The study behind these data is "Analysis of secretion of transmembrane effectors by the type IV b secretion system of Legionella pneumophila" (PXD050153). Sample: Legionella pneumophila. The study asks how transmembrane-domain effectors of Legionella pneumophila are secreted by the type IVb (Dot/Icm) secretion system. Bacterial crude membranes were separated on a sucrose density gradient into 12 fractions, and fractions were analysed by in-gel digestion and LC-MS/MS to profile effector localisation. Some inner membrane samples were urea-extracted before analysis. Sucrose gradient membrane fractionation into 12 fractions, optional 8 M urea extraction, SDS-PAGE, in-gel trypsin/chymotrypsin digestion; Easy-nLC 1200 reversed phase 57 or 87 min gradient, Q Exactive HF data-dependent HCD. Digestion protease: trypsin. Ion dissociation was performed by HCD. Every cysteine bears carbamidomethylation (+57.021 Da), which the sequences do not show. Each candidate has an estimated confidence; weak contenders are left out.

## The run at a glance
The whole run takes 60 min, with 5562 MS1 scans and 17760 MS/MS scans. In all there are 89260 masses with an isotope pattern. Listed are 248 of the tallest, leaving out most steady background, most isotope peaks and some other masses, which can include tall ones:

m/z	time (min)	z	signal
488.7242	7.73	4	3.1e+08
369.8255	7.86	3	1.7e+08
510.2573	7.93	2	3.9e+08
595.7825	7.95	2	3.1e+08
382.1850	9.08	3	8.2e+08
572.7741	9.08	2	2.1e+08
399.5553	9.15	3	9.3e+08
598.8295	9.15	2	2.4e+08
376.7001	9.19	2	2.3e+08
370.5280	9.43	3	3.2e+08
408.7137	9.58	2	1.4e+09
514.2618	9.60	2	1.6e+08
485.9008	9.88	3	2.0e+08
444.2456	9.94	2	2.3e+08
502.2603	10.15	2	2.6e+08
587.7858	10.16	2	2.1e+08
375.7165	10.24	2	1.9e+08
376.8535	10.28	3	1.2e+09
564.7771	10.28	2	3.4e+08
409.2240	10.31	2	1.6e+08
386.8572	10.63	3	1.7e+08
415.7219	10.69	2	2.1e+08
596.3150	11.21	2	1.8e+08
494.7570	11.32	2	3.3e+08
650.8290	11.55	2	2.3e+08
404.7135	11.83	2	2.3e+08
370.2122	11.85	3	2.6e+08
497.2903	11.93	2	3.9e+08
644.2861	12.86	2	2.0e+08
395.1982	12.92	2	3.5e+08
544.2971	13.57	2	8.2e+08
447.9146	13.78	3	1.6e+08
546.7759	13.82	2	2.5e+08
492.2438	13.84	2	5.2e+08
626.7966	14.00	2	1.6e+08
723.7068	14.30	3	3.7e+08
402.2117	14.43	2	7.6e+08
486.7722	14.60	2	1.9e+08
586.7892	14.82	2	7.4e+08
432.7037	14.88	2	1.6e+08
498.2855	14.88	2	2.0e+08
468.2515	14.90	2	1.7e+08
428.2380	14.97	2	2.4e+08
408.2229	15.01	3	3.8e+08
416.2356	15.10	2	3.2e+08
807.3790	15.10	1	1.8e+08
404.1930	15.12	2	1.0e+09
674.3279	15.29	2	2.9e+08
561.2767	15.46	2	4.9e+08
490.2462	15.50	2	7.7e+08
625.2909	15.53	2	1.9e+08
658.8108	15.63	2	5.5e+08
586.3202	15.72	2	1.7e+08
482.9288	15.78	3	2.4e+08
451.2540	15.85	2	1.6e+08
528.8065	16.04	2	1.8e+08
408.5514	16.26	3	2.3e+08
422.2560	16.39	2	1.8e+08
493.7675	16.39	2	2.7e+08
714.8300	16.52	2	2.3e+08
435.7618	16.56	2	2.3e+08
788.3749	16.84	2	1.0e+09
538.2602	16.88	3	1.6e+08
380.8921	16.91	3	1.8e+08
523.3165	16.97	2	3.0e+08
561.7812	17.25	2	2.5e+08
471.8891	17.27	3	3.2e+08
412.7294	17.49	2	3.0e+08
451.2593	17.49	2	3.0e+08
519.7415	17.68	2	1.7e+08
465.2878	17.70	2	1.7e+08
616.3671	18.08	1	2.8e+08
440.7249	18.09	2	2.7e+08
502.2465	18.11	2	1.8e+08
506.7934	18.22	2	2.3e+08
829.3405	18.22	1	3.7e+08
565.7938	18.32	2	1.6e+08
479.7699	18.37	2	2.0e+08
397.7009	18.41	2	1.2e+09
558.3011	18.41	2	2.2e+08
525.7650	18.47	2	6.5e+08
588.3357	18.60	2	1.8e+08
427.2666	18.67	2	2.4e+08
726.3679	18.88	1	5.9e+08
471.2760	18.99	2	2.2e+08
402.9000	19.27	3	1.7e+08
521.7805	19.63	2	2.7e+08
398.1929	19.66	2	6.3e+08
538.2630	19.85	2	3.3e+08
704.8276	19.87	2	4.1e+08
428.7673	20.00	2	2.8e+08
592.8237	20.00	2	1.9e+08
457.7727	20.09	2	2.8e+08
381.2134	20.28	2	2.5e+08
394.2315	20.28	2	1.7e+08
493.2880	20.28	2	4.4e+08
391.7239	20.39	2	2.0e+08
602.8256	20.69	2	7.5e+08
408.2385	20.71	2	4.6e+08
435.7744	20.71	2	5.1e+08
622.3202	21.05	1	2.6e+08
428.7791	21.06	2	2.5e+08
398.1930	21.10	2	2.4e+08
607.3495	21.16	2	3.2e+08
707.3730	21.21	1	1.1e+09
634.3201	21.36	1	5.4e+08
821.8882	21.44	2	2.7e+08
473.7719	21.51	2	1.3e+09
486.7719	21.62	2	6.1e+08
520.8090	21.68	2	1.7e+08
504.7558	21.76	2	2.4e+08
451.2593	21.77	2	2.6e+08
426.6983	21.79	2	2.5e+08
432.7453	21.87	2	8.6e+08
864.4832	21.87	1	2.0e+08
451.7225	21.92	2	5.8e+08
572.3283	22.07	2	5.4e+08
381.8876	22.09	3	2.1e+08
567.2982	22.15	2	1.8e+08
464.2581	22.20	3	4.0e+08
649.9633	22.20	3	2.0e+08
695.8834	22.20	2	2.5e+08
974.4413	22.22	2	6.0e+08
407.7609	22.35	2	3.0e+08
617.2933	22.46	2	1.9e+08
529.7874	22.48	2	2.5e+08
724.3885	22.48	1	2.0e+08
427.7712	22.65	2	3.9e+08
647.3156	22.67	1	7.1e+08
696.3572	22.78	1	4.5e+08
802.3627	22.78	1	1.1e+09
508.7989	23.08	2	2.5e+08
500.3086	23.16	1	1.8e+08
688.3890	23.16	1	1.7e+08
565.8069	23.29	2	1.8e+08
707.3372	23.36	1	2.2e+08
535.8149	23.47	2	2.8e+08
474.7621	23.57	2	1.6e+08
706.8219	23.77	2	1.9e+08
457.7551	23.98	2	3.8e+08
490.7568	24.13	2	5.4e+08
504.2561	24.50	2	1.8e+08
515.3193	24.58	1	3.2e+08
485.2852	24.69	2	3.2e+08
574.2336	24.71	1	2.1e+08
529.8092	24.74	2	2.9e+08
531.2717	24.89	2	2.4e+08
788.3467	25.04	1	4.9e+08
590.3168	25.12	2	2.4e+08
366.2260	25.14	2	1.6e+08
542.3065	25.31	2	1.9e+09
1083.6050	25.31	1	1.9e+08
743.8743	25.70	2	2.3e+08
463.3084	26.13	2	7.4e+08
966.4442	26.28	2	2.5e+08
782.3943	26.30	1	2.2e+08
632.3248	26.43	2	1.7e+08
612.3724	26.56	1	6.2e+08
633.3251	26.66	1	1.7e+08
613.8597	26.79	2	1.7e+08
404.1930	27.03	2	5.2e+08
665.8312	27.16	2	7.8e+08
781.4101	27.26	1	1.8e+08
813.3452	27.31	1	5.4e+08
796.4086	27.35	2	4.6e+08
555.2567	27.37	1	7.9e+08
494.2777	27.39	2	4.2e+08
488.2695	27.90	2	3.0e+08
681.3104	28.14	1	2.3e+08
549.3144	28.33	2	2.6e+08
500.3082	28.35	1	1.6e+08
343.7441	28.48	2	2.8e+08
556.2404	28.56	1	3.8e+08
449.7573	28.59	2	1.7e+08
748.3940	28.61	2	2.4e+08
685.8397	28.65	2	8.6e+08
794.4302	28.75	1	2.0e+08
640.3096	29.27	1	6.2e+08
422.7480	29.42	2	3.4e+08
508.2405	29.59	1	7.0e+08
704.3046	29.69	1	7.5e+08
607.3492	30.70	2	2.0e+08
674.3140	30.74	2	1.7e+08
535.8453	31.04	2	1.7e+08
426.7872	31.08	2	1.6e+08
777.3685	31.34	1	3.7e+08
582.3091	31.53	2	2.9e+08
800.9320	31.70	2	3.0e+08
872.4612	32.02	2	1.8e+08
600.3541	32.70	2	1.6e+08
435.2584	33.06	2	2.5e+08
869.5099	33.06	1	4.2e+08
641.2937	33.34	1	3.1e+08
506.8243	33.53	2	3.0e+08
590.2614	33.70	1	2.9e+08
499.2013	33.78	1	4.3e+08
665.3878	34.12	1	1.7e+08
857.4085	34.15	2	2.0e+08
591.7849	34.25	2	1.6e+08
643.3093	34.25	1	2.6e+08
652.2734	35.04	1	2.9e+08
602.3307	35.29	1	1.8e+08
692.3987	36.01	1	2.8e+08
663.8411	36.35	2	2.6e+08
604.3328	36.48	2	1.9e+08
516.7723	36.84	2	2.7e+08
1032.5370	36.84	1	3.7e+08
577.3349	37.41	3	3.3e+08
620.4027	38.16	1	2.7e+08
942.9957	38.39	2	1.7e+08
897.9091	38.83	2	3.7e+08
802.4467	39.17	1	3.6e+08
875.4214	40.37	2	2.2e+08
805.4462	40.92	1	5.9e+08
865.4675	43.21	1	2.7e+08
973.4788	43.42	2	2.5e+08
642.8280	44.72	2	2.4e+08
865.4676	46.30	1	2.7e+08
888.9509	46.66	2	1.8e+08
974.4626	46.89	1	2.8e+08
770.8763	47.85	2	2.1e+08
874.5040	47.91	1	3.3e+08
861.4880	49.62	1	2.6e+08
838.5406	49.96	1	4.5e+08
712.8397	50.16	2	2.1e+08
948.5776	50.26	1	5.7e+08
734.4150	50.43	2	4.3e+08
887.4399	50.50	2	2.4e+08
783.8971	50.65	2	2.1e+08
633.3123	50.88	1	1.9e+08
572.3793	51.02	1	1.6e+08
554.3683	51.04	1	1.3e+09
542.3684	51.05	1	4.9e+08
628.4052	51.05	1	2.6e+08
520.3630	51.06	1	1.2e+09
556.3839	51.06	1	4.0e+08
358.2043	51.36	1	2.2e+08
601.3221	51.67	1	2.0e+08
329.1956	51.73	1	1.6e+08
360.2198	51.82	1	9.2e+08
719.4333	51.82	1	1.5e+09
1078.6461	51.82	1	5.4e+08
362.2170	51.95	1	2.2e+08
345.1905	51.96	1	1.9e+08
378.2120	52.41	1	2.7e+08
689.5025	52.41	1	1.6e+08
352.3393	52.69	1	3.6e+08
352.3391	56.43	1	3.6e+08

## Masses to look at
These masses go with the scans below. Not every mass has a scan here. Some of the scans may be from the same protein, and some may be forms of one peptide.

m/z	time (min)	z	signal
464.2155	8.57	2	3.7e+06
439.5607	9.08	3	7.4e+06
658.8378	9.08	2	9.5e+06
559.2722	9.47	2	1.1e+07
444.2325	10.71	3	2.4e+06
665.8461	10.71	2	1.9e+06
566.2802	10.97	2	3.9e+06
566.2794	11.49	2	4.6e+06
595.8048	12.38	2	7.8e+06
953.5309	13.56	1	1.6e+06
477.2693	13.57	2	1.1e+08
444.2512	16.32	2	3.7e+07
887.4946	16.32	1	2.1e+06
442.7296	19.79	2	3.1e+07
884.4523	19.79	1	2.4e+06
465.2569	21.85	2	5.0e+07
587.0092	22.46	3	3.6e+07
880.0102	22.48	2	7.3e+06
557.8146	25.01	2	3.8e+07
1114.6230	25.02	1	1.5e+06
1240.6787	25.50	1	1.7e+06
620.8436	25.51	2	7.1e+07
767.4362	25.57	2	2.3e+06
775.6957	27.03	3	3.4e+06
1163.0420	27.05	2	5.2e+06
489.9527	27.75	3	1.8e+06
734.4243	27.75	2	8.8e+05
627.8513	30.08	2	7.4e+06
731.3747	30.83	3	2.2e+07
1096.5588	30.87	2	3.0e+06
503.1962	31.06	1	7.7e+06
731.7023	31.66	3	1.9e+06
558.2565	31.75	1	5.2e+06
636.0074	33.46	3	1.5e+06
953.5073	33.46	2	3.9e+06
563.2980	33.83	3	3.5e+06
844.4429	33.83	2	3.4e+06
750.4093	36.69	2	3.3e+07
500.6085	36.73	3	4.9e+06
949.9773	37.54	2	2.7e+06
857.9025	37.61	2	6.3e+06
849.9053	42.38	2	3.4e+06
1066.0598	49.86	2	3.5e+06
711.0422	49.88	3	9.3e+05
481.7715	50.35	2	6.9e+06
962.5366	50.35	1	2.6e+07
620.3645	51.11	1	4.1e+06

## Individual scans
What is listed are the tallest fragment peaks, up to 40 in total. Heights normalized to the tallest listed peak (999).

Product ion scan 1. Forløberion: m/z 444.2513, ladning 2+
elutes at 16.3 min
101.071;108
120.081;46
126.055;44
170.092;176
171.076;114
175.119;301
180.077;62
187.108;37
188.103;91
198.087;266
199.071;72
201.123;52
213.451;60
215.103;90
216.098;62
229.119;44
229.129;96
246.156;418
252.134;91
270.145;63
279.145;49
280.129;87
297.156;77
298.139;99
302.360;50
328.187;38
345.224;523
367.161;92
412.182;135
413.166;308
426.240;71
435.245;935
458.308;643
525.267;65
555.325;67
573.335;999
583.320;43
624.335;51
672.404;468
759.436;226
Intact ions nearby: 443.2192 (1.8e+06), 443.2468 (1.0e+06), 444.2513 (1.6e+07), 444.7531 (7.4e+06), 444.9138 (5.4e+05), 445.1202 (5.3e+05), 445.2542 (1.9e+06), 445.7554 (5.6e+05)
Suggested sequence: QSVDLVAR (high)
Labelled peaks: y1+ 175.119; y2+ 246.156; y3+ 345.224; y4+ 458.308; y5+ 573.335; y6+ 672.404; y7+ 759.436; b2+ 216.098; y2-NH3+ 229.129; y5-H2O+ 555.325; b2-H2O+ 198.087; b2-NH3+ 199.071; b3-H2O+ 297.156; b3-NH3+ 298.139; b4-H2O+ 412.182; b4-NH3+ 413.166; b5-H2O+ 525.267; b6-H2O+ 624.335; a1+ 101.071; a2+ 188.103; precursor-H2O++ 435.245; SV internal 187.108; DL-CO internal 201.123; VD internal 215.103; DL internal 229.119; VDL internal 328.187

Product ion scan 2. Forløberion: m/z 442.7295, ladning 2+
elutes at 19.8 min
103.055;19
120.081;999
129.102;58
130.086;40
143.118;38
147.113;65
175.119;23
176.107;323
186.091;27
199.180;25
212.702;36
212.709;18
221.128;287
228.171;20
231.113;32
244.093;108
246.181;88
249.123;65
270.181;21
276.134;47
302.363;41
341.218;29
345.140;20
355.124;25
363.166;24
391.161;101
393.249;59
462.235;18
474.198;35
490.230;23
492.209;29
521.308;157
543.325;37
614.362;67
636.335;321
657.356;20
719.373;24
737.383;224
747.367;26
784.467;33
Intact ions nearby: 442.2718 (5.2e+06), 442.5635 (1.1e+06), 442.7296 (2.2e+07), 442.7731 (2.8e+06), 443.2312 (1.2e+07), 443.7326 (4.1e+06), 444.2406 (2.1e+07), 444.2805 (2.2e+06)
Suggested sequence: FTDGAFVK (high)
Labelled peaks: y1+ 147.113; y2+ 246.181; y3+ 393.249; y5+ 521.308; y6+ 636.335; y7+ 737.383; b2+ 249.123; b5+ 492.209; y1-H2O+ 129.102; y1-NH3+ 130.086; y2-H2O+ 228.171; y7-H2O+ 719.373; b2-H2O+ 231.113; b5-H2O+ 474.198; a2+ 221.128; DGA internal 244.093; GAF internal 276.134; TDGA internal 345.140; DGAF internal 391.161; Imm-F 120.081

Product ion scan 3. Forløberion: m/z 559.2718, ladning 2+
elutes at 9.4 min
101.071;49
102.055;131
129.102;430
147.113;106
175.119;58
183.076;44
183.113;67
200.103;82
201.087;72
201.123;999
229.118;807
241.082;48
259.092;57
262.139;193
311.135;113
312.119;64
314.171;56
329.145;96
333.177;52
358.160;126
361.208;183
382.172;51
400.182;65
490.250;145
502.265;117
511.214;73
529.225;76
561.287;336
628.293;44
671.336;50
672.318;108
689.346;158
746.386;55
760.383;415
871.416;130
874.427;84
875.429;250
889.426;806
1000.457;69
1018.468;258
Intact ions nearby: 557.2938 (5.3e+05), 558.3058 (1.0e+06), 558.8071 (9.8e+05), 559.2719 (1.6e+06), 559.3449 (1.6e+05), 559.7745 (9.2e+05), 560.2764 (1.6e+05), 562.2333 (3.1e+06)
Suggested sequence: VEEAQAEVDK (high)
Labelled peaks: y1+ 147.113; y2+ 262.139; y3+ 361.208; y4+ 490.250; y5+ 561.287; y6+ 689.346; y7+ 760.383; y8+ 889.426; y9+ 1018.468; b2+ 229.118; b3+ 358.160; b6+ 628.293; y1-H2O+ 129.102; y6-H2O+ 671.336; y6-NH3+ 672.318; y8-H2O+ 871.416; y9-H2O+ 1000.457; a2+ 201.123; EA-H2O internal 183.076; AQ internal 200.103; EA internal 201.087; EE-H2O internal 241.082; EE internal 259.092; EAQ-H2O internal 311.135; EAQ internal 329.145; EAQA internal 400.182; Imm-Q 101.071; Imm-E 102.055

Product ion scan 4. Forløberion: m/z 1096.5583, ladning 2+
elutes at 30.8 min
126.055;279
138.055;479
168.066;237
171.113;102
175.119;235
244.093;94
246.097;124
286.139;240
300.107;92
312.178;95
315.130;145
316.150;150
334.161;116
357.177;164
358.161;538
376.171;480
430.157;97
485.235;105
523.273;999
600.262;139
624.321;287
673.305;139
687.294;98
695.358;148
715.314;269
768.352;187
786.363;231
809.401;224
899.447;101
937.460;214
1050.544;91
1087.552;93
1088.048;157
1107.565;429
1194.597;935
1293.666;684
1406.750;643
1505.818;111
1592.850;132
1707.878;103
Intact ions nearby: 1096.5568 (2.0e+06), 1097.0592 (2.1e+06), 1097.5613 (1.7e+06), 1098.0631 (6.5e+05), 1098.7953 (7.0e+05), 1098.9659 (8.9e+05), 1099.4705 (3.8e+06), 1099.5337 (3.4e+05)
Suggested sequence: GLDAQDSVIVSGLQNATPNHR (high)
Labelled peaks: y1+ 175.119; y2+ 312.178; y4+ 523.273; y5+ 624.321; y6+ 695.358; y7+ 809.401; y8+ 937.460; y9+ 1050.544; y10+ 1107.565; y11+ 1194.597; y12+ 1293.666; y13+ 1406.750; y14+ 1505.818; y15+ 1592.850; y16+ 1707.878; b2+ 171.113; b3+ 286.139; b4+ 357.177; b5+ 485.235; b6+ 600.262; b7+ 687.294; b8+ 786.363; b9+ 899.447; b8-H2O+ 768.352; precursor-H2O++ 1087.552; precursor-NH3++ 1088.048; QD internal 244.093; DAQ internal 315.130; DAQD internal 430.157

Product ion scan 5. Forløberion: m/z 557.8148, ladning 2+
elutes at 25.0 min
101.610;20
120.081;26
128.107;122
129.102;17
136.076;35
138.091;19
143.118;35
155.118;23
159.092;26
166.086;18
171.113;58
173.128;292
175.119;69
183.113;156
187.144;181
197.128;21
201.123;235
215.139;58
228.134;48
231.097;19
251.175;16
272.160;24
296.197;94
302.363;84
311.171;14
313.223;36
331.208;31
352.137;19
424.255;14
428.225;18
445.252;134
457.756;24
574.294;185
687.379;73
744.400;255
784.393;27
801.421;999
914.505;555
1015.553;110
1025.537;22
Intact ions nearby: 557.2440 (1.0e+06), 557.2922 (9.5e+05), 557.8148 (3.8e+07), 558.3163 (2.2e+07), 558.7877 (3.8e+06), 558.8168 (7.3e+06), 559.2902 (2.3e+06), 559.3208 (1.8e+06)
Suggested sequence: VTLGGLENGVR (high)
Labelled peaks: y1+ 175.119; y3+ 331.208; y4+ 445.252; y5+ 574.294; y6+ 687.379; y7+ 744.400; y8+ 801.421; y9+ 914.505; y9++ 457.756; y10+ 1015.553; b2+ 201.123; y4-NH3+ 428.225; y8-NH3+ 784.393; b2-H2O+ 183.113; b3-H2O+ 296.197; a2+ 173.128; LG-CO internal 143.118; LG internal 171.113; TL-CO internal 187.144; TL-H2O internal 197.128; TL internal 215.139; LGG internal 228.134; TLG internal 272.160

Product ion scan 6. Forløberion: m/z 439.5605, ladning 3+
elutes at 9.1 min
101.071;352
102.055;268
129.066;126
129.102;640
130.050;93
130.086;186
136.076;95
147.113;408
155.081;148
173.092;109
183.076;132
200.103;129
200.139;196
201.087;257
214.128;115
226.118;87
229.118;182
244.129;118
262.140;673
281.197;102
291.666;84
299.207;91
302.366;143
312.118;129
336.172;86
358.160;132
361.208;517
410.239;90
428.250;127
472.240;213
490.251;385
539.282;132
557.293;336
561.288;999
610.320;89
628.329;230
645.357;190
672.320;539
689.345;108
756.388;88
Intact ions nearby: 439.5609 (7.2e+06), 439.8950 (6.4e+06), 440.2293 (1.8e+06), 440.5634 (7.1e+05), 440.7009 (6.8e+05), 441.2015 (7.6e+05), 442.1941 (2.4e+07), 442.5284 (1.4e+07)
Relative to scan 3, this peptide measures about 199.13 Da heavier. The peaks in common include that scan's y1+, y2+, y3+, y4+, y5+ and y6+. Moved by the same mass: that scan's b2+ to 428.250 (b4+ here), b3+ to 557.293 (b5+ here).
Suggested sequence: AKVEEAQAEVDK (high)
Labelled peaks: y1+ 147.113; y2+ 262.140; y3+ 361.208; y4+ 490.251; y5+ 561.288; y6+ 689.345; b2+ 200.139; b3+ 299.207; b4+ 428.250; b5+ 557.293; b6+ 628.329; b7+ 756.388; y1-H2O+ 129.102; y1-NH3+ 130.086; y2-H2O+ 244.129; y4-H2O+ 472.240; y6-NH3+ 672.320; y6-H2O++ 336.172; b3-H2O+ 281.197; b4-H2O+ 410.239; b5-H2O+ 539.282; b6-H2O+ 610.320; EA-CO internal 173.092; EA-H2O internal 183.076; AQ internal 200.103; EA internal 201.087; VE internal 229.118; VEE internal 358.160; Imm-Q 101.071; Imm-E 102.055

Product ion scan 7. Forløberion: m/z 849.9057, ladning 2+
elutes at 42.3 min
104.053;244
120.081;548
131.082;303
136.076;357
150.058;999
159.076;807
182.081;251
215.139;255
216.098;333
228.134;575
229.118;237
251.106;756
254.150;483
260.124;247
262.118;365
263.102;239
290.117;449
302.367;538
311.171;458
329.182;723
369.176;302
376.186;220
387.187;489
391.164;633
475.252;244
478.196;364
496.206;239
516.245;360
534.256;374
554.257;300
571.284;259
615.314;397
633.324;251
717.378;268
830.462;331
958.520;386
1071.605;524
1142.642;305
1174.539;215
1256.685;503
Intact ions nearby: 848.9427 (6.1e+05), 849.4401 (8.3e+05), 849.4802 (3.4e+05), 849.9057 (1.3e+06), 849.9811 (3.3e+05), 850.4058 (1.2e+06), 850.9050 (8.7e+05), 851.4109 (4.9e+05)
Suggested sequence: GTLDFVNTGLNASTGTM (fairly high)
Labelled peaks: y1+ 150.058; y2+ 251.106; y5+ 496.206; b2+ 159.076; b4+ 387.187; b5+ 534.256; b6+ 633.324; y3-H2O+ 290.117; y4-H2O+ 391.164; y5-H2O+ 478.196; b3-H2O+ 254.150; b4-H2O+ 369.176; b5-H2O+ 516.245; b6-H2O+ 615.314; a2+ 131.082; TL internal 215.139; NT internal 216.098; LN internal 228.134; LD internal 229.118; AST internal 260.124; DF internal 263.102; LDF internal 376.186; LDFV internal 475.252; Imm-M 104.053; Imm-F 120.081

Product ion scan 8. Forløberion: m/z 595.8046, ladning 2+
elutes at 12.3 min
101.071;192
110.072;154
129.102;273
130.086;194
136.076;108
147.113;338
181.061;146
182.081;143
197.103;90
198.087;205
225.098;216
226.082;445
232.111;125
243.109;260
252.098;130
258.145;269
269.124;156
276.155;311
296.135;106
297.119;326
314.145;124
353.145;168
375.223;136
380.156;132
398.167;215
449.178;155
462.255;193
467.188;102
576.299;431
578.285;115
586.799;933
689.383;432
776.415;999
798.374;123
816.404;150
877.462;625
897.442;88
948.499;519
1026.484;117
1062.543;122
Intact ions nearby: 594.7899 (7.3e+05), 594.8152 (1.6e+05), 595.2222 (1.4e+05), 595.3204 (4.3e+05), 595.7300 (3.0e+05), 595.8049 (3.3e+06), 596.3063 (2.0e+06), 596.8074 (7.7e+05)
Suggested sequence: QNATSLNSVEK (high)
Labelled peaks: y1+ 147.113; y2+ 276.155; y3+ 375.223; y4+ 462.255; y5+ 576.299; y6+ 689.383; y7+ 776.415; y8+ 877.462; y9+ 948.499; y10+ 1062.543; b2+ 243.109; b3+ 314.145; y1-H2O+ 129.102; y1-NH3+ 130.086; y2-H2O+ 258.145; b2-H2O+ 225.098; b2-NH3+ 226.082; b3-H2O+ 296.135; b3-NH3+ 297.119; b4-NH3+ 398.167; b8-H2O+ 798.374; b9-H2O+ 897.442; b10-H2O+ 1026.484; a1+ 101.071; precursor-H2O++ 586.799

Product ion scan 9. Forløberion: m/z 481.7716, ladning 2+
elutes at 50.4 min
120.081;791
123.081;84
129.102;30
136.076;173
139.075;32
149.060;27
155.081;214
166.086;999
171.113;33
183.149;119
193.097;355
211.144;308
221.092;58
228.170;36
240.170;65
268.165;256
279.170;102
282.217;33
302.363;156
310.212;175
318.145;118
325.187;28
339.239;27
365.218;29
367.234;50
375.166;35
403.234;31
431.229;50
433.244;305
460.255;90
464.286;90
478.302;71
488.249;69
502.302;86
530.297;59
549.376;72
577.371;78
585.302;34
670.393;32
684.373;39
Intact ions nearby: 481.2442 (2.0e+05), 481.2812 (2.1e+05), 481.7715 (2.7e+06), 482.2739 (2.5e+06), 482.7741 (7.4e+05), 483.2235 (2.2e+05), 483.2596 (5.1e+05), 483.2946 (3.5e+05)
Suggested sequence: GYPLVPGLF (high)
Labelled peaks: y1+ 166.086; y2+ 279.170; y4+ 433.244; b2+ 221.092; b3+ 318.145; b4+ 431.229; b5+ 530.297; b7+ 684.373; a2+ 193.097; a4+ 403.234; a5+ 502.302; PG internal 155.081; GL internal 171.113; PL-CO internal 183.149; PL internal 211.144; PGL internal 268.165; PLV internal 310.212; LVPG internal 367.234; PLVPG internal 464.286; PLVPGL internal 577.371; Imm-F 120.081; Imm-Y 136.076

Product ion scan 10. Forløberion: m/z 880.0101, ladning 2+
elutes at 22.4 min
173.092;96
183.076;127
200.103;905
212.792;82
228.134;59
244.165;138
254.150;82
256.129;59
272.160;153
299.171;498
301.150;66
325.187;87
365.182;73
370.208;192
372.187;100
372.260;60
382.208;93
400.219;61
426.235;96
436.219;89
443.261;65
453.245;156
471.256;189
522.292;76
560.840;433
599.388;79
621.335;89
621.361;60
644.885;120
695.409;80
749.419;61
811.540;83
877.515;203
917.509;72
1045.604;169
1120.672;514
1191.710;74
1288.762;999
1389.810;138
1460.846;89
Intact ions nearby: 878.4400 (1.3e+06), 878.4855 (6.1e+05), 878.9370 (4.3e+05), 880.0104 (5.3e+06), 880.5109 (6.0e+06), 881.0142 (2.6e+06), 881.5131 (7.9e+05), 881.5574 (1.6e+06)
Suggested sequence: AQVATPAPPDVIVQKPK (high)
Labelled peaks: y2+ 244.165; y3+ 372.260; y5+ 599.388; y7+ 811.540; y10+ 1120.672; y10++ 560.840; y11+ 1191.710; y12+ 1288.762; y12++ 644.885; y13+ 1389.810; y13++ 695.409; y14+ 1460.846; b2+ 200.103; b3+ 299.171; b4+ 370.208; b5+ 471.256; b2-NH3+ 183.076; b5-H2O+ 453.245; b7-H2O+ 621.335; b15-H2O++ 749.419; a5+ 443.261; AT internal 173.092; QV internal 228.134; VAT-H2O internal 254.150; VAT internal 272.160; QVAT internal 400.219; PPDVI internal 522.292; PPDVIV internal 621.361

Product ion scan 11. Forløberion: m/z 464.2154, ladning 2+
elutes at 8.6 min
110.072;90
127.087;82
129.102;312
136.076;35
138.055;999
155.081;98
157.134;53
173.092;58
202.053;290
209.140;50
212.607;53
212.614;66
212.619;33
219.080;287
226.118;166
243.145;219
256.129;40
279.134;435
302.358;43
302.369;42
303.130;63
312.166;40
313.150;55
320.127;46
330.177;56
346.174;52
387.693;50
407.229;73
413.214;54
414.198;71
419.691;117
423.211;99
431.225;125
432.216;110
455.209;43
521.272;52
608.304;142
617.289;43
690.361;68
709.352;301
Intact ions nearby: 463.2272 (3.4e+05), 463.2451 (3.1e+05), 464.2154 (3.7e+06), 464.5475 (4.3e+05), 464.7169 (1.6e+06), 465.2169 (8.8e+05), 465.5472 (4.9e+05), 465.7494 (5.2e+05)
Suggested sequence: AM[Oxidation]TSNKPY (high)
Labelled peaks: y2+ 279.134; y3+ 407.229; y4+ 521.272; y5+ 608.304; y6+ 709.352; b2+ 219.080; b3+ 320.127; y6-H2O++ 346.174; y7-H2O++ 419.691; b2-CH4SO+ 155.081; b3-CH4SO+ 256.129; precursor-CH4SO++ 432.216; precursor-H2O++ 455.209; TSN internal 303.130; SNK-H2O internal 312.166; SNK internal 330.177; TSNK internal 431.225; Imm-Y 136.076

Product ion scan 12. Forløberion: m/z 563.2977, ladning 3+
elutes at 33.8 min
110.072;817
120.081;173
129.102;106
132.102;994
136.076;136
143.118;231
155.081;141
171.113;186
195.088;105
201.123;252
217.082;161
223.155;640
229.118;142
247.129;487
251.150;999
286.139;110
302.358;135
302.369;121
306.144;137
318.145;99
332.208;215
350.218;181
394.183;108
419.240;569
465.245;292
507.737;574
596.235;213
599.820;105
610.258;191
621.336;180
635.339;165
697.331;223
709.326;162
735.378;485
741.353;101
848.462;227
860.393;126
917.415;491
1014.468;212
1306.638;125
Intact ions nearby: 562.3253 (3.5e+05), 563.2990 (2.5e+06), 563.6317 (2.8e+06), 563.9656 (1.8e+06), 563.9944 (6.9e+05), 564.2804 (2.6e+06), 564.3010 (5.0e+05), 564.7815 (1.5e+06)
Suggested sequence: HLVDVGNLVGHGAATDL (high)
Labelled peaks: y1+ 132.102; y2+ 247.129; y8+ 741.353; b2+ 251.150; b3+ 350.218; b4+ 465.245; b6+ 621.336; b7+ 735.378; b8+ 848.462; b12++ 599.820; b13++ 635.339; y2-H2O+ 229.118; b3-H2O+ 332.208; a2+ 223.155; GH internal 195.088; TD internal 217.082; Imm-H 110.072

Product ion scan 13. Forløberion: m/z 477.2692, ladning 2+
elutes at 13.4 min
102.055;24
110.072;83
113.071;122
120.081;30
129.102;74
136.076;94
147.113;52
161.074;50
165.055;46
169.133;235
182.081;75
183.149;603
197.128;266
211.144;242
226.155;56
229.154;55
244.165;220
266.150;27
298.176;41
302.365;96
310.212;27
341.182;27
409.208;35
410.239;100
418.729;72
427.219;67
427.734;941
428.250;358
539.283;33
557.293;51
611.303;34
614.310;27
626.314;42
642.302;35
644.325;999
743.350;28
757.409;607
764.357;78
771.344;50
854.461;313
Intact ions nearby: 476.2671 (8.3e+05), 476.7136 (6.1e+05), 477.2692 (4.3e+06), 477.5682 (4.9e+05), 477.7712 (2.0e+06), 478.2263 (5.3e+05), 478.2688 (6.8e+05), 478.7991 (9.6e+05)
Suggested sequence: VPISEPSPK (high)
Labelled peaks: y1+ 147.113; y2+ 244.165; y4+ 428.250; y5+ 557.293; y6+ 644.325; y7+ 757.409; y8+ 854.461; y8++ 427.734; b2+ 197.128; b3+ 310.212; y1-H2O+ 129.102; y2-H2O+ 226.155; y4-H2O+ 410.239; y5-H2O+ 539.283; y6-H2O+ 626.314; y8-H2O++ 418.729; a2+ 169.133; PI-CO internal 183.149; PI internal 211.144; PIS internal 298.176; PISE internal 427.219; PISEPS internal 611.303; Imm-E 102.055

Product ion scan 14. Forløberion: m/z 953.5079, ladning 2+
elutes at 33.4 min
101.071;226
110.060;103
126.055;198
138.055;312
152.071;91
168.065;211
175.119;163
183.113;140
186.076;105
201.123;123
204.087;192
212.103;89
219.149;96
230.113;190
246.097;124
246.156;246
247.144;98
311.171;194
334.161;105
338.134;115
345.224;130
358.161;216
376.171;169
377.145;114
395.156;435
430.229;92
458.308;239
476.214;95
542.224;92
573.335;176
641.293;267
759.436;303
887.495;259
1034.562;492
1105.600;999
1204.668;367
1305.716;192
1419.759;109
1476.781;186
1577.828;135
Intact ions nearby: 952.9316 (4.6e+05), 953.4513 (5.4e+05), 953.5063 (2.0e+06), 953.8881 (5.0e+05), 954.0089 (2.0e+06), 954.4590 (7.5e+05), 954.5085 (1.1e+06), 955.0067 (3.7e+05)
Against scan 1, this peptide measures about 1018.51 Da heavier. Recurring here: that scan's y1+, y2+, y3+, y4+, y5+ and y7+.
Suggested sequence: VTQTGNTVAFQSVDLVAR (high)
Labelled peaks: y1+ 175.119; y2+ 246.156; y3+ 345.224; y4+ 458.308; y5+ 573.335; y7+ 759.436; y8+ 887.495; y9+ 1034.562; y10+ 1105.600; y11+ 1204.668; y12+ 1305.716; y13+ 1419.759; y14+ 1476.781; y15+ 1577.828; b2+ 201.123; b4+ 430.229; b2-H2O+ 183.113; b3-H2O+ 311.171; TQ-H2O internal 212.103; TQ internal 230.113; Imm-Q 101.071

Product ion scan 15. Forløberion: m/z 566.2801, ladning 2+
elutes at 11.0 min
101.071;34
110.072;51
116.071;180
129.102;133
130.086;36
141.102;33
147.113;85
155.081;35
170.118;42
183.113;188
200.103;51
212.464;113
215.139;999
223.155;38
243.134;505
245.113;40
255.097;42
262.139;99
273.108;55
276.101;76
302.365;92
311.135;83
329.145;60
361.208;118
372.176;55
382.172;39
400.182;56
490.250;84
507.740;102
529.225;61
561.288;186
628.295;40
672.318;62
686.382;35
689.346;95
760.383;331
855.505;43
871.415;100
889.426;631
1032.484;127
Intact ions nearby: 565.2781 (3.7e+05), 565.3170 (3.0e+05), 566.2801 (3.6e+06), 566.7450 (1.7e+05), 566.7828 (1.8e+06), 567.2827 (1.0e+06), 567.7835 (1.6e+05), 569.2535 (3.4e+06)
Against scan 3, this peptide measures about 14.02 Da heavier. Recurring here: that scan's y1+, y2+, y3+, y4+, y5+, y6+, y7+ and y8+. Moved by the same mass: scan 3's b2+ to 243.134, b3+ to 372.176, y9+ to 1032.484.
Suggested sequence: VE[Methyl]EAQAEVDK (fairly high)
Labelled peaks: y1+ 147.113; y2+ 262.139; y3+ 361.208; y4+ 490.250; y5+ 561.288; y6+ 689.346; y7+ 760.383; y8+ 889.426; y9+ 1032.484; b2+ 243.134; b3+ 372.176; y1-H2O+ 129.102; y1-NH3+ 130.086; y2-NH3+ 245.113; y6-NH3+ 672.318; y8-H2O+ 871.415; y9-H2O++ 507.740; a2+ 215.139; AQ internal 200.103; E[Methyl]E-H2O internal 255.097; E[Methyl]E internal 273.108; EAQ-H2O internal 311.135; EAQ internal 329.145; EAQA internal 400.182; Imm-Q 101.071

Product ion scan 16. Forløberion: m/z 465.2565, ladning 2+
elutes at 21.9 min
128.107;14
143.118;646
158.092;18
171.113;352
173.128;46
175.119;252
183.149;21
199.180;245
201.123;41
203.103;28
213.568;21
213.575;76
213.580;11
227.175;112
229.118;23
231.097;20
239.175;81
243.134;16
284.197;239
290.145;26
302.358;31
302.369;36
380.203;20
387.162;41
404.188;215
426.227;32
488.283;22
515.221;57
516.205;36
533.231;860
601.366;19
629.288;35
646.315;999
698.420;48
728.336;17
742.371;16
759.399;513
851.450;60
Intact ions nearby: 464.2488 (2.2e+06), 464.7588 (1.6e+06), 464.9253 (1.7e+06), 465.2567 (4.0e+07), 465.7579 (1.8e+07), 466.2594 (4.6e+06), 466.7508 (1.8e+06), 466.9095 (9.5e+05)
Suggested sequence: GLLLENDR (high)
Labelled peaks: y1+ 175.119; y2+ 290.145; y3+ 404.188; y4+ 533.231; y5+ 646.315; y6+ 759.399; y6++ 380.203; b2+ 171.113; b3+ 284.197; y1-NH3+ 158.092; y3-NH3+ 387.162; y4-H2O+ 515.221; y4-NH3+ 516.205; y5-NH3+ 629.288; y6-NH3+ 742.371; a2+ 143.118; LL-CO internal 199.180; LL internal 227.175; LE internal 243.134

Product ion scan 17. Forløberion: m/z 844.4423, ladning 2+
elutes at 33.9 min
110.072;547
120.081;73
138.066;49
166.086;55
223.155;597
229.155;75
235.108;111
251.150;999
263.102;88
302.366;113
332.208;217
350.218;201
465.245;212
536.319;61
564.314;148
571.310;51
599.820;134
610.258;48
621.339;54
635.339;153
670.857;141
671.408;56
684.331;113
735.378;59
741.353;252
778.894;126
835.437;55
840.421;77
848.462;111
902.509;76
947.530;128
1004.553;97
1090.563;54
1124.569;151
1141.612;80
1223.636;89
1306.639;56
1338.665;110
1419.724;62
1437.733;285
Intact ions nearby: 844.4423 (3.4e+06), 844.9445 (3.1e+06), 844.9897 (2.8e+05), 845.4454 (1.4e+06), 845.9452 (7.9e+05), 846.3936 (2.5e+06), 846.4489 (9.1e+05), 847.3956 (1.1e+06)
The same neutral mass as scan 12, in a different charge state and at about the same time. Shared peaks include that scan's b3+, b4+, b6+, b7+, b8+, b12++, b13++ and y8+.
Suggested sequence: HLVDVGNLVGHGAATDL (high)
Labelled peaks: y7+ 684.331; y8+ 741.353; y9+ 840.421; y12+ 1124.569; y13+ 1223.636; y14+ 1338.665; y15+ 1437.733; b2+ 251.150; b3+ 350.218; b4+ 465.245; b5+ 564.314; b6+ 621.339; b7+ 735.378; b8+ 848.462; b9+ 947.530; b10+ 1004.553; b11+ 1141.612; b11++ 571.310; b12++ 599.820; b13++ 635.339; b14++ 670.857; b16++ 778.894; y15-H2O+ 1419.724; b3-H2O+ 332.208; a2+ 223.155; a5+ 536.319; precursor-H2O++ 835.437; Imm-H 110.072

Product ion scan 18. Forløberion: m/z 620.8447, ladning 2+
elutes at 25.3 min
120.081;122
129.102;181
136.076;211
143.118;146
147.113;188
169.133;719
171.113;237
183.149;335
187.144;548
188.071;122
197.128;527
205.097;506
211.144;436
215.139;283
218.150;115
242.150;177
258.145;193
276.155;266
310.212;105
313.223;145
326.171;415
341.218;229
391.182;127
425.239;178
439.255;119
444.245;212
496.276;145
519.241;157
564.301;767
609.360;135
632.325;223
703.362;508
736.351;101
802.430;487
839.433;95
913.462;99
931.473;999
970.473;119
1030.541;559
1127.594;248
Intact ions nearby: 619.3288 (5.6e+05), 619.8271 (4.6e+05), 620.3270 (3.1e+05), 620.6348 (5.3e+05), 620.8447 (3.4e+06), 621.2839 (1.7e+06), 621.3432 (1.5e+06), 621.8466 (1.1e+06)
Suggested sequence: IPVEVALQDEK (high)
Labelled peaks: y1+ 147.113; y2+ 276.155; y3+ 391.182; y4+ 519.241; y5+ 632.325; y6+ 703.362; y7+ 802.430; y8+ 931.473; y9+ 1030.541; y10+ 1127.594; y10++ 564.301; b2+ 211.144; b3+ 310.212; b4+ 439.255; b6+ 609.360; y1-H2O+ 129.102; y2-H2O+ 258.145; y8-H2O+ 913.462; a2+ 183.149; VA-CO internal 143.118; PV-CO internal 169.133; VA internal 171.113; PV internal 197.128; LQ internal 242.150; PVE internal 326.171; PVEV internal 425.239; PVEVA internal 496.276

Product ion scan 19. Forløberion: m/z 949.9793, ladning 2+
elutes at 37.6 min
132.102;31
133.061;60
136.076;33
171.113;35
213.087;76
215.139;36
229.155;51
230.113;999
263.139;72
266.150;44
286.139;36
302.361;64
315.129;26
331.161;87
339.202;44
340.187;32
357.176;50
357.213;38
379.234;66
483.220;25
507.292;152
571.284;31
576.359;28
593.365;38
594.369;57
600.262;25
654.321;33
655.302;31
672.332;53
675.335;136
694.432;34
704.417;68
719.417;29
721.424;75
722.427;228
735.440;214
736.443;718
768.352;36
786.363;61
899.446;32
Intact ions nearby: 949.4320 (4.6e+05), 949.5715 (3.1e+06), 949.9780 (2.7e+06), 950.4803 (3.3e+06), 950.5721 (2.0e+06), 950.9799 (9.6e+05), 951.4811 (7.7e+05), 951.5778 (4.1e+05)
Relative to scan 4, this peptide measures about 293.16 Da lighter. Shared peaks include scan 4's b2+, b3+, b4+, b6+, b8+ and b9+. Shifted by that mass: scan 4's y4+ to 230.113 (y2+ here), y5+ to 331.161 (y3+ here).
Suggested sequence: GLDAQDSVIVSGLQNATPN (high)
Labelled peaks: y1+ 133.061; y2+ 230.113; y3+ 331.161; b2+ 171.113; b3+ 286.139; b4+ 357.176; b6+ 600.262; b8+ 786.363; b9+ 899.446; y2-NH3+ 213.087; b8-H2O+ 768.352; DAQ internal 315.129; IVSG internal 357.213

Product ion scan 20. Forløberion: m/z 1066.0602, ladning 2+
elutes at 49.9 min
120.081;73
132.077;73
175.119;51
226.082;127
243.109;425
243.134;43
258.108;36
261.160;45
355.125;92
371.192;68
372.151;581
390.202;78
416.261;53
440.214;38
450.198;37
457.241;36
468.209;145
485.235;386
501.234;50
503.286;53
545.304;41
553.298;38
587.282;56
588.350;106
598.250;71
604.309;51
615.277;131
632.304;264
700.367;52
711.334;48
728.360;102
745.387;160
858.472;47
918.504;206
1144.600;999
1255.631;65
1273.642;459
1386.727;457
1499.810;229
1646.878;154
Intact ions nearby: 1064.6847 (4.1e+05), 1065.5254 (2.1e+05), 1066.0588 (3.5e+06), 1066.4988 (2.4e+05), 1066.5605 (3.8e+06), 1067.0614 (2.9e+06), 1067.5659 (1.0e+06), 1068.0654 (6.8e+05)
Suggested sequence: NQELFIIEPEPYLEQLR (high)
Labelled peaks: y1+ 175.119; y3+ 416.261; y4+ 545.304; y7+ 918.504; y9+ 1144.600; y10+ 1273.642; y11+ 1386.727; y12+ 1499.810; y13+ 1646.878; b2+ 243.109; b3+ 372.151; b4+ 485.235; b5+ 632.304; b6+ 745.387; b7+ 858.472; y10-H2O+ 1255.631; b2-NH3+ 226.082; b3-NH3+ 355.125; b4-NH3+ 468.209; b5-NH3+ 615.277; b6-NH3+ 728.360; a4+ 457.241; a5+ 604.309; EL internal 243.134; QE internal 258.108; LF internal 261.160; QEL internal 371.192; ELF internal 390.202; ELFI internal 503.286; Imm-F 120.081

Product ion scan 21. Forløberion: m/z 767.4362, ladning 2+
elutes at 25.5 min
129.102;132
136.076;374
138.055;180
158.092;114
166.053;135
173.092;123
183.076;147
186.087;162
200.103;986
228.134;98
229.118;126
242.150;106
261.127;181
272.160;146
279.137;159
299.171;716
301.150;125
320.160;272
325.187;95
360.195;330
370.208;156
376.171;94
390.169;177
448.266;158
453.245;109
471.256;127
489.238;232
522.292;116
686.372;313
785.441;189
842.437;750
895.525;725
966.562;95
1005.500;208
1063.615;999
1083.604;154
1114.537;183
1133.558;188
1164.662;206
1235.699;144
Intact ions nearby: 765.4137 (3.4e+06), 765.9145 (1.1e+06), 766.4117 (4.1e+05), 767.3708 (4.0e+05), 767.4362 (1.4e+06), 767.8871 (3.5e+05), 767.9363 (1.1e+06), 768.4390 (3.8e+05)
Against scan 10, the neutral mass is about 225.15 Da lighter. Shared peaks include scan 10's b2+, b3+, b4+ and b5+. Shifted by that mass, divided by the ion's charge: that scan's y10+ to 895.525 (y8+ here), y10++ to 448.266 (y8++ here), y11+ to 966.562 (y9+ here), y12+ to 1063.615 (y10+ here), y13+ to 1164.662 (y11+ here).
Suggested sequence: AQVATPAPPDVIVQK (fairly high)
Labelled peaks: y8+ 895.525; y8++ 448.266; y9+ 966.562; y10+ 1063.615; y11+ 1164.662; y12+ 1235.699; b2+ 200.103; b3+ 299.171; b4+ 370.208; b5+ 471.256; y1-H2O+ 129.102; b2-NH3+ 183.076; b5-H2O+ 453.245; AT internal 173.092; QV internal 228.134; VAT internal 272.160; PPDVI internal 522.292

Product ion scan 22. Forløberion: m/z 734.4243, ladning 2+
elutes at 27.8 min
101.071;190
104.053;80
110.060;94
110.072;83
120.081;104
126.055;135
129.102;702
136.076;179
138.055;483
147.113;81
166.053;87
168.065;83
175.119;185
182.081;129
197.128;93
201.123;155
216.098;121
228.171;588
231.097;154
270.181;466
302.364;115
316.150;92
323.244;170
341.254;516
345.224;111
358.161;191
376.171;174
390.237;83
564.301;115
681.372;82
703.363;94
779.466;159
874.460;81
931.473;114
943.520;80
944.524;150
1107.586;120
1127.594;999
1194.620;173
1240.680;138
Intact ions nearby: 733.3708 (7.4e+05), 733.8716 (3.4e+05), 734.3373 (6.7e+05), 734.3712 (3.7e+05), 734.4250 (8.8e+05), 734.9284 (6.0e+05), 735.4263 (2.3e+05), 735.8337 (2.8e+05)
Against scan 18, this peptide measures about 227.16 Da heavier. Shared peaks include that scan's y1+, y6+, y8+, y10+ and y10++.
Suggested sequence: VKIPVEVALQDEK (fairly high)
Labelled peaks: y1+ 147.113; y6+ 703.363; y8+ 931.473; y10+ 1127.594; y10++ 564.301; y11+ 1240.680; b2+ 228.171; b3+ 341.254; y1-H2O+ 129.102; b3-H2O+ 323.244; Imm-Q 101.071

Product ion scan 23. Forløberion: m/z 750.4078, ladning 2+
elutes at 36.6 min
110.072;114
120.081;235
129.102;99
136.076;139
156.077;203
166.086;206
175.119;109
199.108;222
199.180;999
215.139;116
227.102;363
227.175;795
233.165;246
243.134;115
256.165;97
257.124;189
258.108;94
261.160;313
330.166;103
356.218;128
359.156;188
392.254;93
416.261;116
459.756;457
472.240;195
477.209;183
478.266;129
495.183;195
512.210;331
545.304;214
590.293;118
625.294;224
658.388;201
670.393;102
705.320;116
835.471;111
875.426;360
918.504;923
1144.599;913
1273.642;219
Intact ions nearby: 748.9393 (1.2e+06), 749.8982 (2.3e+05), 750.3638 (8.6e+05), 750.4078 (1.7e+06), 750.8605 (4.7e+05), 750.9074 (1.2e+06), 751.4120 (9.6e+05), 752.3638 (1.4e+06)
Compared with scan 20, this peptide measures about 631.30 Da lighter. Recurring here: scan 20's y1+, y3+, y4+, y7+, y9+ and y10+.
Suggested sequence: IIEPEPYLEQLR (high)
Labelled peaks: y1+ 175.119; y3+ 416.261; y4+ 545.304; y5+ 658.388; y7+ 918.504; y7++ 459.756; y9+ 1144.599; y10+ 1273.642; b2+ 227.175; b3+ 356.218; a2+ 199.180; EP-CO internal 199.108; IE-CO internal 215.139; EP internal 227.102; IE internal 243.134; EQ internal 258.108; Imm-Y 136.076

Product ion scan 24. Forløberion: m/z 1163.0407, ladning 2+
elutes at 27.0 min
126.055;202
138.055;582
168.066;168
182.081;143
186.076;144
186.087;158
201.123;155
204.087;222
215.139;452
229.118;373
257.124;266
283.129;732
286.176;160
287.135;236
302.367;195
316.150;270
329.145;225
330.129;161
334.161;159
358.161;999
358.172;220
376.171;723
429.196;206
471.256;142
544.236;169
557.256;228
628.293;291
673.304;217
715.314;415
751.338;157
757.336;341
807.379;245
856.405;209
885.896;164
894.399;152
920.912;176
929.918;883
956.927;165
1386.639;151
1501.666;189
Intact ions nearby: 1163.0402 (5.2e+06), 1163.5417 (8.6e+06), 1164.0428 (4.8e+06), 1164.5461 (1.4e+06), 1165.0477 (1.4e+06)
Relative to scan 3, the neutral mass is about 1207.54 Da heavier. Shared peaks include that scan's b2+, b3+ and b6+.
Suggested sequence: VEEAQAEVDKSEADATNAAITY (high)
Labelled peaks: y1+ 182.081; y2+ 283.129; b2+ 229.118; b3+ 358.161; b4+ 429.196; b5+ 557.256; b6+ 628.293; b7+ 757.336; b8+ 856.405; b13+ 1386.639; b14+ 1501.666; b14++ 751.338; b17++ 894.399; b18++ 929.918; b18-H2O++ 920.912; b19-NH3++ 956.927; a2+ 201.123; NA internal 186.087; IT internal 215.139; NAA internal 257.124; AIT internal 286.176; ATN internal 287.135; EAQ internal 329.145; EEA internal 330.129; ATNA internal 358.172

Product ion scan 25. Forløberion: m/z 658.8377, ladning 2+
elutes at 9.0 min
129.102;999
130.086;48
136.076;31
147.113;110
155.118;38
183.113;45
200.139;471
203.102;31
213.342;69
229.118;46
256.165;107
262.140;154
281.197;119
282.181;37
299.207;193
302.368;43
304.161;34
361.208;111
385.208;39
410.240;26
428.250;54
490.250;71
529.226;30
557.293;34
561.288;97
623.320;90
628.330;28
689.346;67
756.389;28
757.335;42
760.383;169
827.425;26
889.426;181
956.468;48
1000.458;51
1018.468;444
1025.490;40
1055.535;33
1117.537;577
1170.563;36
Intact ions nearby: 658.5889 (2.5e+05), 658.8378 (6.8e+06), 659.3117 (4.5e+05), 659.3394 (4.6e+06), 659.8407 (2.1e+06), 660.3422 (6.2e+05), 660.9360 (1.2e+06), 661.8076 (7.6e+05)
The same neutral mass as scan 6, at another charge and at about the same time. Shared peaks include that scan's b6+, b7+, y1+, y2+, y3+, y4+, y5+ and y6+.
Suggested sequence: AKVEEAQAEVDK (high)
Labelled peaks: y1+ 147.113; y2+ 262.140; y3+ 361.208; y4+ 490.250; y5+ 561.288; y6+ 689.346; y7+ 760.383; y8+ 889.426; y9+ 1018.468; y10+ 1117.537; y11++ 623.320; b2+ 200.139; b3+ 299.207; b4+ 428.250; b5+ 557.293; b6+ 628.330; b7+ 756.389; b8+ 827.425; b9+ 956.468; b10+ 1055.535; b11+ 1170.563; y1-H2O+ 129.102; y1-NH3+ 130.086; y9-H2O+ 1000.458; b2-NH3+ 183.113; b3-H2O+ 281.197; b3-NH3+ 282.181; b4-H2O+ 410.240; VE internal 229.118

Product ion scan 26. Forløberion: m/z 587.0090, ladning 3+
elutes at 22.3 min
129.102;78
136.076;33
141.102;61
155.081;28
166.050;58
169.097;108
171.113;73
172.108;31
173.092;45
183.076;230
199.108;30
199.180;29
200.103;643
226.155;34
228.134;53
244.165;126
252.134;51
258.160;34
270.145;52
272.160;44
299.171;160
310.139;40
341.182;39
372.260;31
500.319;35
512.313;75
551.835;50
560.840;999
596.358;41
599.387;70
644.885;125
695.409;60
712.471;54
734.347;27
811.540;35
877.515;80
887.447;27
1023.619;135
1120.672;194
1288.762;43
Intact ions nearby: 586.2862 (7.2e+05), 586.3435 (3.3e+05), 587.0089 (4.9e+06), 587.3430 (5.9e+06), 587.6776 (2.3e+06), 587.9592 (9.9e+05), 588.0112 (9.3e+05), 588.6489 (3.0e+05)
Same neutral mass as scan 10, in a different charge state and at about the same time. The peaks in common include that scan's y3+, y5+, y7+, y10+, y10++, y12+, y12++ and y13++.
Suggested sequence: AQVATPAPPDVIVQKPK (high)
Labelled peaks: y2+ 244.165; y3+ 372.260; y4+ 500.319; y5+ 599.387; y6+ 712.471; y7+ 811.540; y9+ 1023.619; y9++ 512.313; y10+ 1120.672; y10++ 560.840; y11++ 596.358; y12+ 1288.762; y12++ 644.885; y13++ 695.409; b2+ 200.103; b3+ 299.171; y1-H2O+ 129.102; y2-H2O+ 226.155; y10-H2O++ 551.835; b2-NH3+ 183.076; a2+ 172.108; PA-CO internal 141.102; AT-H2O internal 155.081; PA internal 169.097; VA internal 171.113; AT internal 173.092; TP internal 199.108; QV internal 228.134; ATP-H2O internal 252.134; ATP internal 270.145; VAT internal 272.160; PPD internal 310.139; ATPA internal 341.182

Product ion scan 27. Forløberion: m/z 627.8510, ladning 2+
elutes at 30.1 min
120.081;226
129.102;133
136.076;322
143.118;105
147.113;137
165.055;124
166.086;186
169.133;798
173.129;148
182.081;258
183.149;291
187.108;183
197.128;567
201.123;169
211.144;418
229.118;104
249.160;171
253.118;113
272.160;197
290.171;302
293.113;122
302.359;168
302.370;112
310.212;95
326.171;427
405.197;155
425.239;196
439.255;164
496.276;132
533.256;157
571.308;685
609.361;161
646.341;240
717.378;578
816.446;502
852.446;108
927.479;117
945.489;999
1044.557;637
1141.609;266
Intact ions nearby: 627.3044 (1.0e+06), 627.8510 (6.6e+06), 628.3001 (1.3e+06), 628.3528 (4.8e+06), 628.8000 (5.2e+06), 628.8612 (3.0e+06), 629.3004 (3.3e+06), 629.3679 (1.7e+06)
Relative to scan 18, this peptide measures about 14.01 Da heavier. Recurring here: that scan's b2+, b3+, b4+, b6+ and y1+. Shifted by that mass: scan 18's y2+ to 290.171, y3+ to 405.197, y4+ to 533.256, y5+ to 646.341, y6+ to 717.378.
Suggested sequence: IPVEVALQDE[Methyl]K (fairly high)
Labelled peaks: y1+ 147.113; y2+ 290.171; y3+ 405.197; y4+ 533.256; y5+ 646.341; y6+ 717.378; y7+ 816.446; y8+ 945.489; y9+ 1044.557; y10+ 1141.609; y10++ 571.308; b2+ 211.144; b3+ 310.212; b4+ 439.255; b6+ 609.361; y1-H2O+ 129.102; y2-H2O+ 272.160; y8-H2O+ 927.479; a2+ 183.149; PV-CO internal 169.133; PV internal 197.128; VE-CO internal 201.123; VE internal 229.118; PVE internal 326.171; PVEV internal 425.239; PVEVA internal 496.276

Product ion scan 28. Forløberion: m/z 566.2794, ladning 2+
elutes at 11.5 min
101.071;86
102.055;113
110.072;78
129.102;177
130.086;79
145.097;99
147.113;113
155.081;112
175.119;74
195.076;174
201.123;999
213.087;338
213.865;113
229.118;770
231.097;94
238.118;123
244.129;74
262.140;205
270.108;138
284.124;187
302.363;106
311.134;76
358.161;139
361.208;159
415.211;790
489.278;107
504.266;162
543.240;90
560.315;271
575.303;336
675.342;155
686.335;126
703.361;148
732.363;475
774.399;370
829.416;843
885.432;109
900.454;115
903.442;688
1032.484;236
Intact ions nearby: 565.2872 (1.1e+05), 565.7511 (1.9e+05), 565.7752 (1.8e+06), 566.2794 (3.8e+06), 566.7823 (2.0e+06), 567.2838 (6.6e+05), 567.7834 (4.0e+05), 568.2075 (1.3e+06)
Same precursor as scan 15. A modification may sit on another residue here, which would move the fragments between the two sites. Recurring here: scan 15's y1+, y2+, y3+ and y9+.
Suggested sequence: VEEAQAE[Methyl]VDK (fairly high)
Labelled peaks: y1+ 147.113; y2+ 262.140; y3+ 361.208; y4+ 504.266; y5+ 575.303; y6+ 703.361; y7+ 774.399; y8+ 903.442; y9+ 1032.484; b2+ 229.118; b3+ 358.161; y1-H2O+ 129.102; y1-NH3+ 130.086; y2-H2O+ 244.129; y6-NH3+ 686.335; y8-H2O+ 885.432; a2+ 201.123; Imm-Q 101.071; Imm-E 102.055

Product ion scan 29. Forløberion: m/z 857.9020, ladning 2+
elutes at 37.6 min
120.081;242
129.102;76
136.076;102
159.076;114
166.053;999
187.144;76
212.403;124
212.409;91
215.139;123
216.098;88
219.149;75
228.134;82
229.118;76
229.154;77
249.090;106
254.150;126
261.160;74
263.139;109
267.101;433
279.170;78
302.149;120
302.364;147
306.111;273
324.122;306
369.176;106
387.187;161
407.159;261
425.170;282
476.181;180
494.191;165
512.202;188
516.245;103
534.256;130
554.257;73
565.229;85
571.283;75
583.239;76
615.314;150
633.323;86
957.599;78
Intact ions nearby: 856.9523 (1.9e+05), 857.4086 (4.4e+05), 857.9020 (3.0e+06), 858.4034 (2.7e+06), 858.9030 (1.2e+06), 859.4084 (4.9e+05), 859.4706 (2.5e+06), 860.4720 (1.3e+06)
Compared with scan 7, this peptide measures about 15.99 Da heavier. The peaks in common include scan 7's b2+, b4+, b5+ and b6+. Moved by the same mass: scan 7's y1+ to 166.053, y2+ to 267.101, y5+ to 512.202.
Suggested sequence: GTLDFVNTGLNASTGTM[Oxidation] (high)
Labelled peaks: y1+ 166.053; y2+ 267.101; y3+ 324.122; y4+ 425.170; y5+ 512.202; y6+ 583.239; b2+ 159.076; b4+ 387.187; b5+ 534.256; b6+ 633.323; y2-H2O+ 249.090; y3-H2O+ 306.111; y4-H2O+ 407.159; y5-H2O+ 494.191; y6-H2O+ 565.229; b3-H2O+ 254.150; b4-H2O+ 369.176; b5-H2O+ 516.245; b6-H2O+ 615.314; TL-CO internal 187.144; TL internal 215.139; NT internal 216.098; LN internal 228.134; LD internal 229.118; Imm-F 120.081

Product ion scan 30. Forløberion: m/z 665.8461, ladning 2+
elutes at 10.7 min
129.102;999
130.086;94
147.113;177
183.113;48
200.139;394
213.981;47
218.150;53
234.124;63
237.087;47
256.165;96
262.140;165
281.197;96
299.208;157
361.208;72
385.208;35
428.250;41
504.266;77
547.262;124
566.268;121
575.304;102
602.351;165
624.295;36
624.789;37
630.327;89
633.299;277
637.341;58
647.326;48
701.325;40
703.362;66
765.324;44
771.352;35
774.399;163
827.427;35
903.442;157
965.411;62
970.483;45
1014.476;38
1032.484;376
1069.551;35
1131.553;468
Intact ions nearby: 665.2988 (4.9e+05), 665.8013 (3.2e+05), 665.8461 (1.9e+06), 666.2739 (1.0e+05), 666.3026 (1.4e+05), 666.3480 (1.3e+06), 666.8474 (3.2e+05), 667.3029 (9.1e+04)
Compared with scan 25, the neutral mass is about 14.02 Da heavier. The peaks in common include scan 25's b2+, b3+, b4+, b8+, y1+, y2+ and y3+. Moved by the same mass: scan 25's b9+ to 970.483, b10+ to 1069.551, y4+ to 504.266, y5+ to 575.304, y6+ to 703.362.
Suggested sequence: AKVEEAQAE[Methyl]VDK (fairly high)
Labelled peaks: y1+ 147.113; y2+ 262.140; y3+ 361.208; y4+ 504.266; y5+ 575.304; y6+ 703.362; y7+ 774.399; y8+ 903.442; y9+ 1032.484; y10+ 1131.553; y11++ 630.327; b2+ 200.139; b3+ 299.208; b4+ 428.250; b8+ 827.427; b9+ 970.483; b10+ 1069.551; y1-H2O+ 129.102; y1-NH3+ 130.086; y9-H2O+ 1014.476; b2-NH3+ 183.113; b3-H2O+ 281.197

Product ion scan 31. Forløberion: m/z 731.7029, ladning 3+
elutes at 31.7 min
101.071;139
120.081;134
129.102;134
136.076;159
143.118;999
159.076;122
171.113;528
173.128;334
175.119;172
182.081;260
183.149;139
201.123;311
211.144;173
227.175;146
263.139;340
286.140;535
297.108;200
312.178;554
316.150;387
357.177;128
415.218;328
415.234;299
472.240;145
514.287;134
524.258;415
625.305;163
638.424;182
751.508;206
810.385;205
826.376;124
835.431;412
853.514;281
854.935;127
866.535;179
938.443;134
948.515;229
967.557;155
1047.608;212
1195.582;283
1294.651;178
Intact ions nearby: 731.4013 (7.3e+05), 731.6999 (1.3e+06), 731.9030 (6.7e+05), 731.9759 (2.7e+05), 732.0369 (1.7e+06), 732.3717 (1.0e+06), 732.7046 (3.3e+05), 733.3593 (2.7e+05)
Relative to scan 4, the neutral mass is about 0.98 Da heavier. The peaks in common include that scan's b2+, b3+, b4+, y1+ and y2+. Shifted by that mass: that scan's y4+ to 524.258, y5+ to 625.305, y7+ to 810.385, y8+ to 938.443, y11+ to 1195.582.
Suggested sequence: GLDAQDSVIVSGLQNATPN[Deamidated]HR (high)
Labelled peaks: y1+ 175.119; y2+ 312.178; y4+ 524.258; y5+ 625.305; y7+ 810.385; y8+ 938.443; y11+ 1195.582; y12+ 1294.651; y16++ 854.935; b2+ 171.113; b3+ 286.140; b4+ 357.177; a2+ 143.118; DSVI internal 415.218; Imm-Q 101.071

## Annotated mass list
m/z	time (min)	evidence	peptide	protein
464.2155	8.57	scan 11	AM[Oxidation]TSNKPY	sspB
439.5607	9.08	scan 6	AKVEEAQAEVDK	lmxE
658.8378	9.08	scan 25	AKVEEAQAEVDK	lmxE
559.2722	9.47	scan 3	VEEAQAEVDK	lmxE
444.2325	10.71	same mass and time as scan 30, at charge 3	AKVEEAQAE[Methyl]VDK	lmxE
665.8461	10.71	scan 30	AKVEEAQAE[Methyl]VDK	lmxE
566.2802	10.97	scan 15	VE[Methyl]EAQAEVDK	lmxE
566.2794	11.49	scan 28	VEEAQAE[Methyl]VDK	lmxE
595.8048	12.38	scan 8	QNATSLNSVEK	lmxE
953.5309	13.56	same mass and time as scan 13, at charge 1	VPISEPSPK	lmxE
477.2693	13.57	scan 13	VPISEPSPK	lmxE
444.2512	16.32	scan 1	QSVDLVAR	lmxE
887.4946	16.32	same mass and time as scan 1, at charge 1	QSVDLVAR	lmxE
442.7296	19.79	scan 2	FTDGAFVK	lmxE
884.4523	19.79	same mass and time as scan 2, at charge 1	FTDGAFVK	lmxE
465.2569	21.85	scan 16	GLLLENDR	sspB
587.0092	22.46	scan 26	AQVATPAPPDVIVQKPK	lmxE
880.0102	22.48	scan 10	AQVATPAPPDVIVQKPK	lmxE
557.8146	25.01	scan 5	VTLGGLENGVR	lmxE
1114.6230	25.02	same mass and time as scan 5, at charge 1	VTLGGLENGVR	lmxE
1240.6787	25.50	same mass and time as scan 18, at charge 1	IPVEVALQDEK	lmxE
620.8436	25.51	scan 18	IPVEVALQDEK	lmxE
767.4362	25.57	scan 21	AQVATPAPPDVIVQK	lmxE
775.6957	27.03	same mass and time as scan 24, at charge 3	VEEAQAEVDKSEADATNAAITY	lmxE
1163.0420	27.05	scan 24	VEEAQAEVDKSEADATNAAITY	lmxE
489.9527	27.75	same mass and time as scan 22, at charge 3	VKIPVEVALQDEK	lmxE
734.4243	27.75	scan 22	VKIPVEVALQDEK	lmxE
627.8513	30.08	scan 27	IPVEVALQDE[Methyl]K	lmxE
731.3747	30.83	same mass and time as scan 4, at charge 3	GLDAQDSVIVSGLQNATPNHR	lmxE
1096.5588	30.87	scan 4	GLDAQDSVIVSGLQNATPNHR	lmxE
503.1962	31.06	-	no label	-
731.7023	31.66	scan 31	GLDAQDSVIVSGLQNATPN[Deamidated]HR	lmxE
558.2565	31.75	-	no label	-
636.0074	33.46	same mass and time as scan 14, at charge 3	VTQTGNTVAFQSVDLVAR	lmxE
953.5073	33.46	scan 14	VTQTGNTVAFQSVDLVAR	lmxE
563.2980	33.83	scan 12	HLVDVGNLVGHGAATDL	lmxE
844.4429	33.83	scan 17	HLVDVGNLVGHGAATDL	lmxE
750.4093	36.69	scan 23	IIEPEPYLEQLR	lmxE
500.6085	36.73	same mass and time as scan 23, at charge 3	IIEPEPYLEQLR	lmxE
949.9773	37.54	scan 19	GLDAQDSVIVSGLQNATPN	lmxE
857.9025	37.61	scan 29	GTLDFVNTGLNASTGTM[Oxidation]	lmxE
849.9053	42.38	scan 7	GTLDFVNTGLNASTGTM	lmxE
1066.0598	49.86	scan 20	NQELFIIEPEPYLEQLR	lmxE
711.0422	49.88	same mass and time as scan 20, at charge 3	NQELFIIEPEPYLEQLR	lmxE
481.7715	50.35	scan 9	GYPLVPGLF	lmxE
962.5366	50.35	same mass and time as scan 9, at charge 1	GYPLVPGLF	lmxE
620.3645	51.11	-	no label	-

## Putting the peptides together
- Scans 1, 2, 3, 4, 5, 6, 7, 8, 9, 10, 12, 13, 14, 15, 17, 18, 19, 20, 21, 22, 23, 24, 25, 26, 27, 28, 29, 30 and 31: 20 peptides of Efflux RND transporter periplasmic adaptor subunit (lmxE, Q8RNR1). These scans cover residues 37-53, 61-78, 88-95, 97-113, 142-152, 155-178, 194-210, 248-260, 266-282, 292-300, 305-313, 344-354 and 359-379 of its 388 residues.
- Scans 11 and 16: 2 peptides of ClpXP protease specificity-enhancing factor (sspB, A0A130R4S4). These scans cover residues 2-9 and 59-66 of its 131 residues.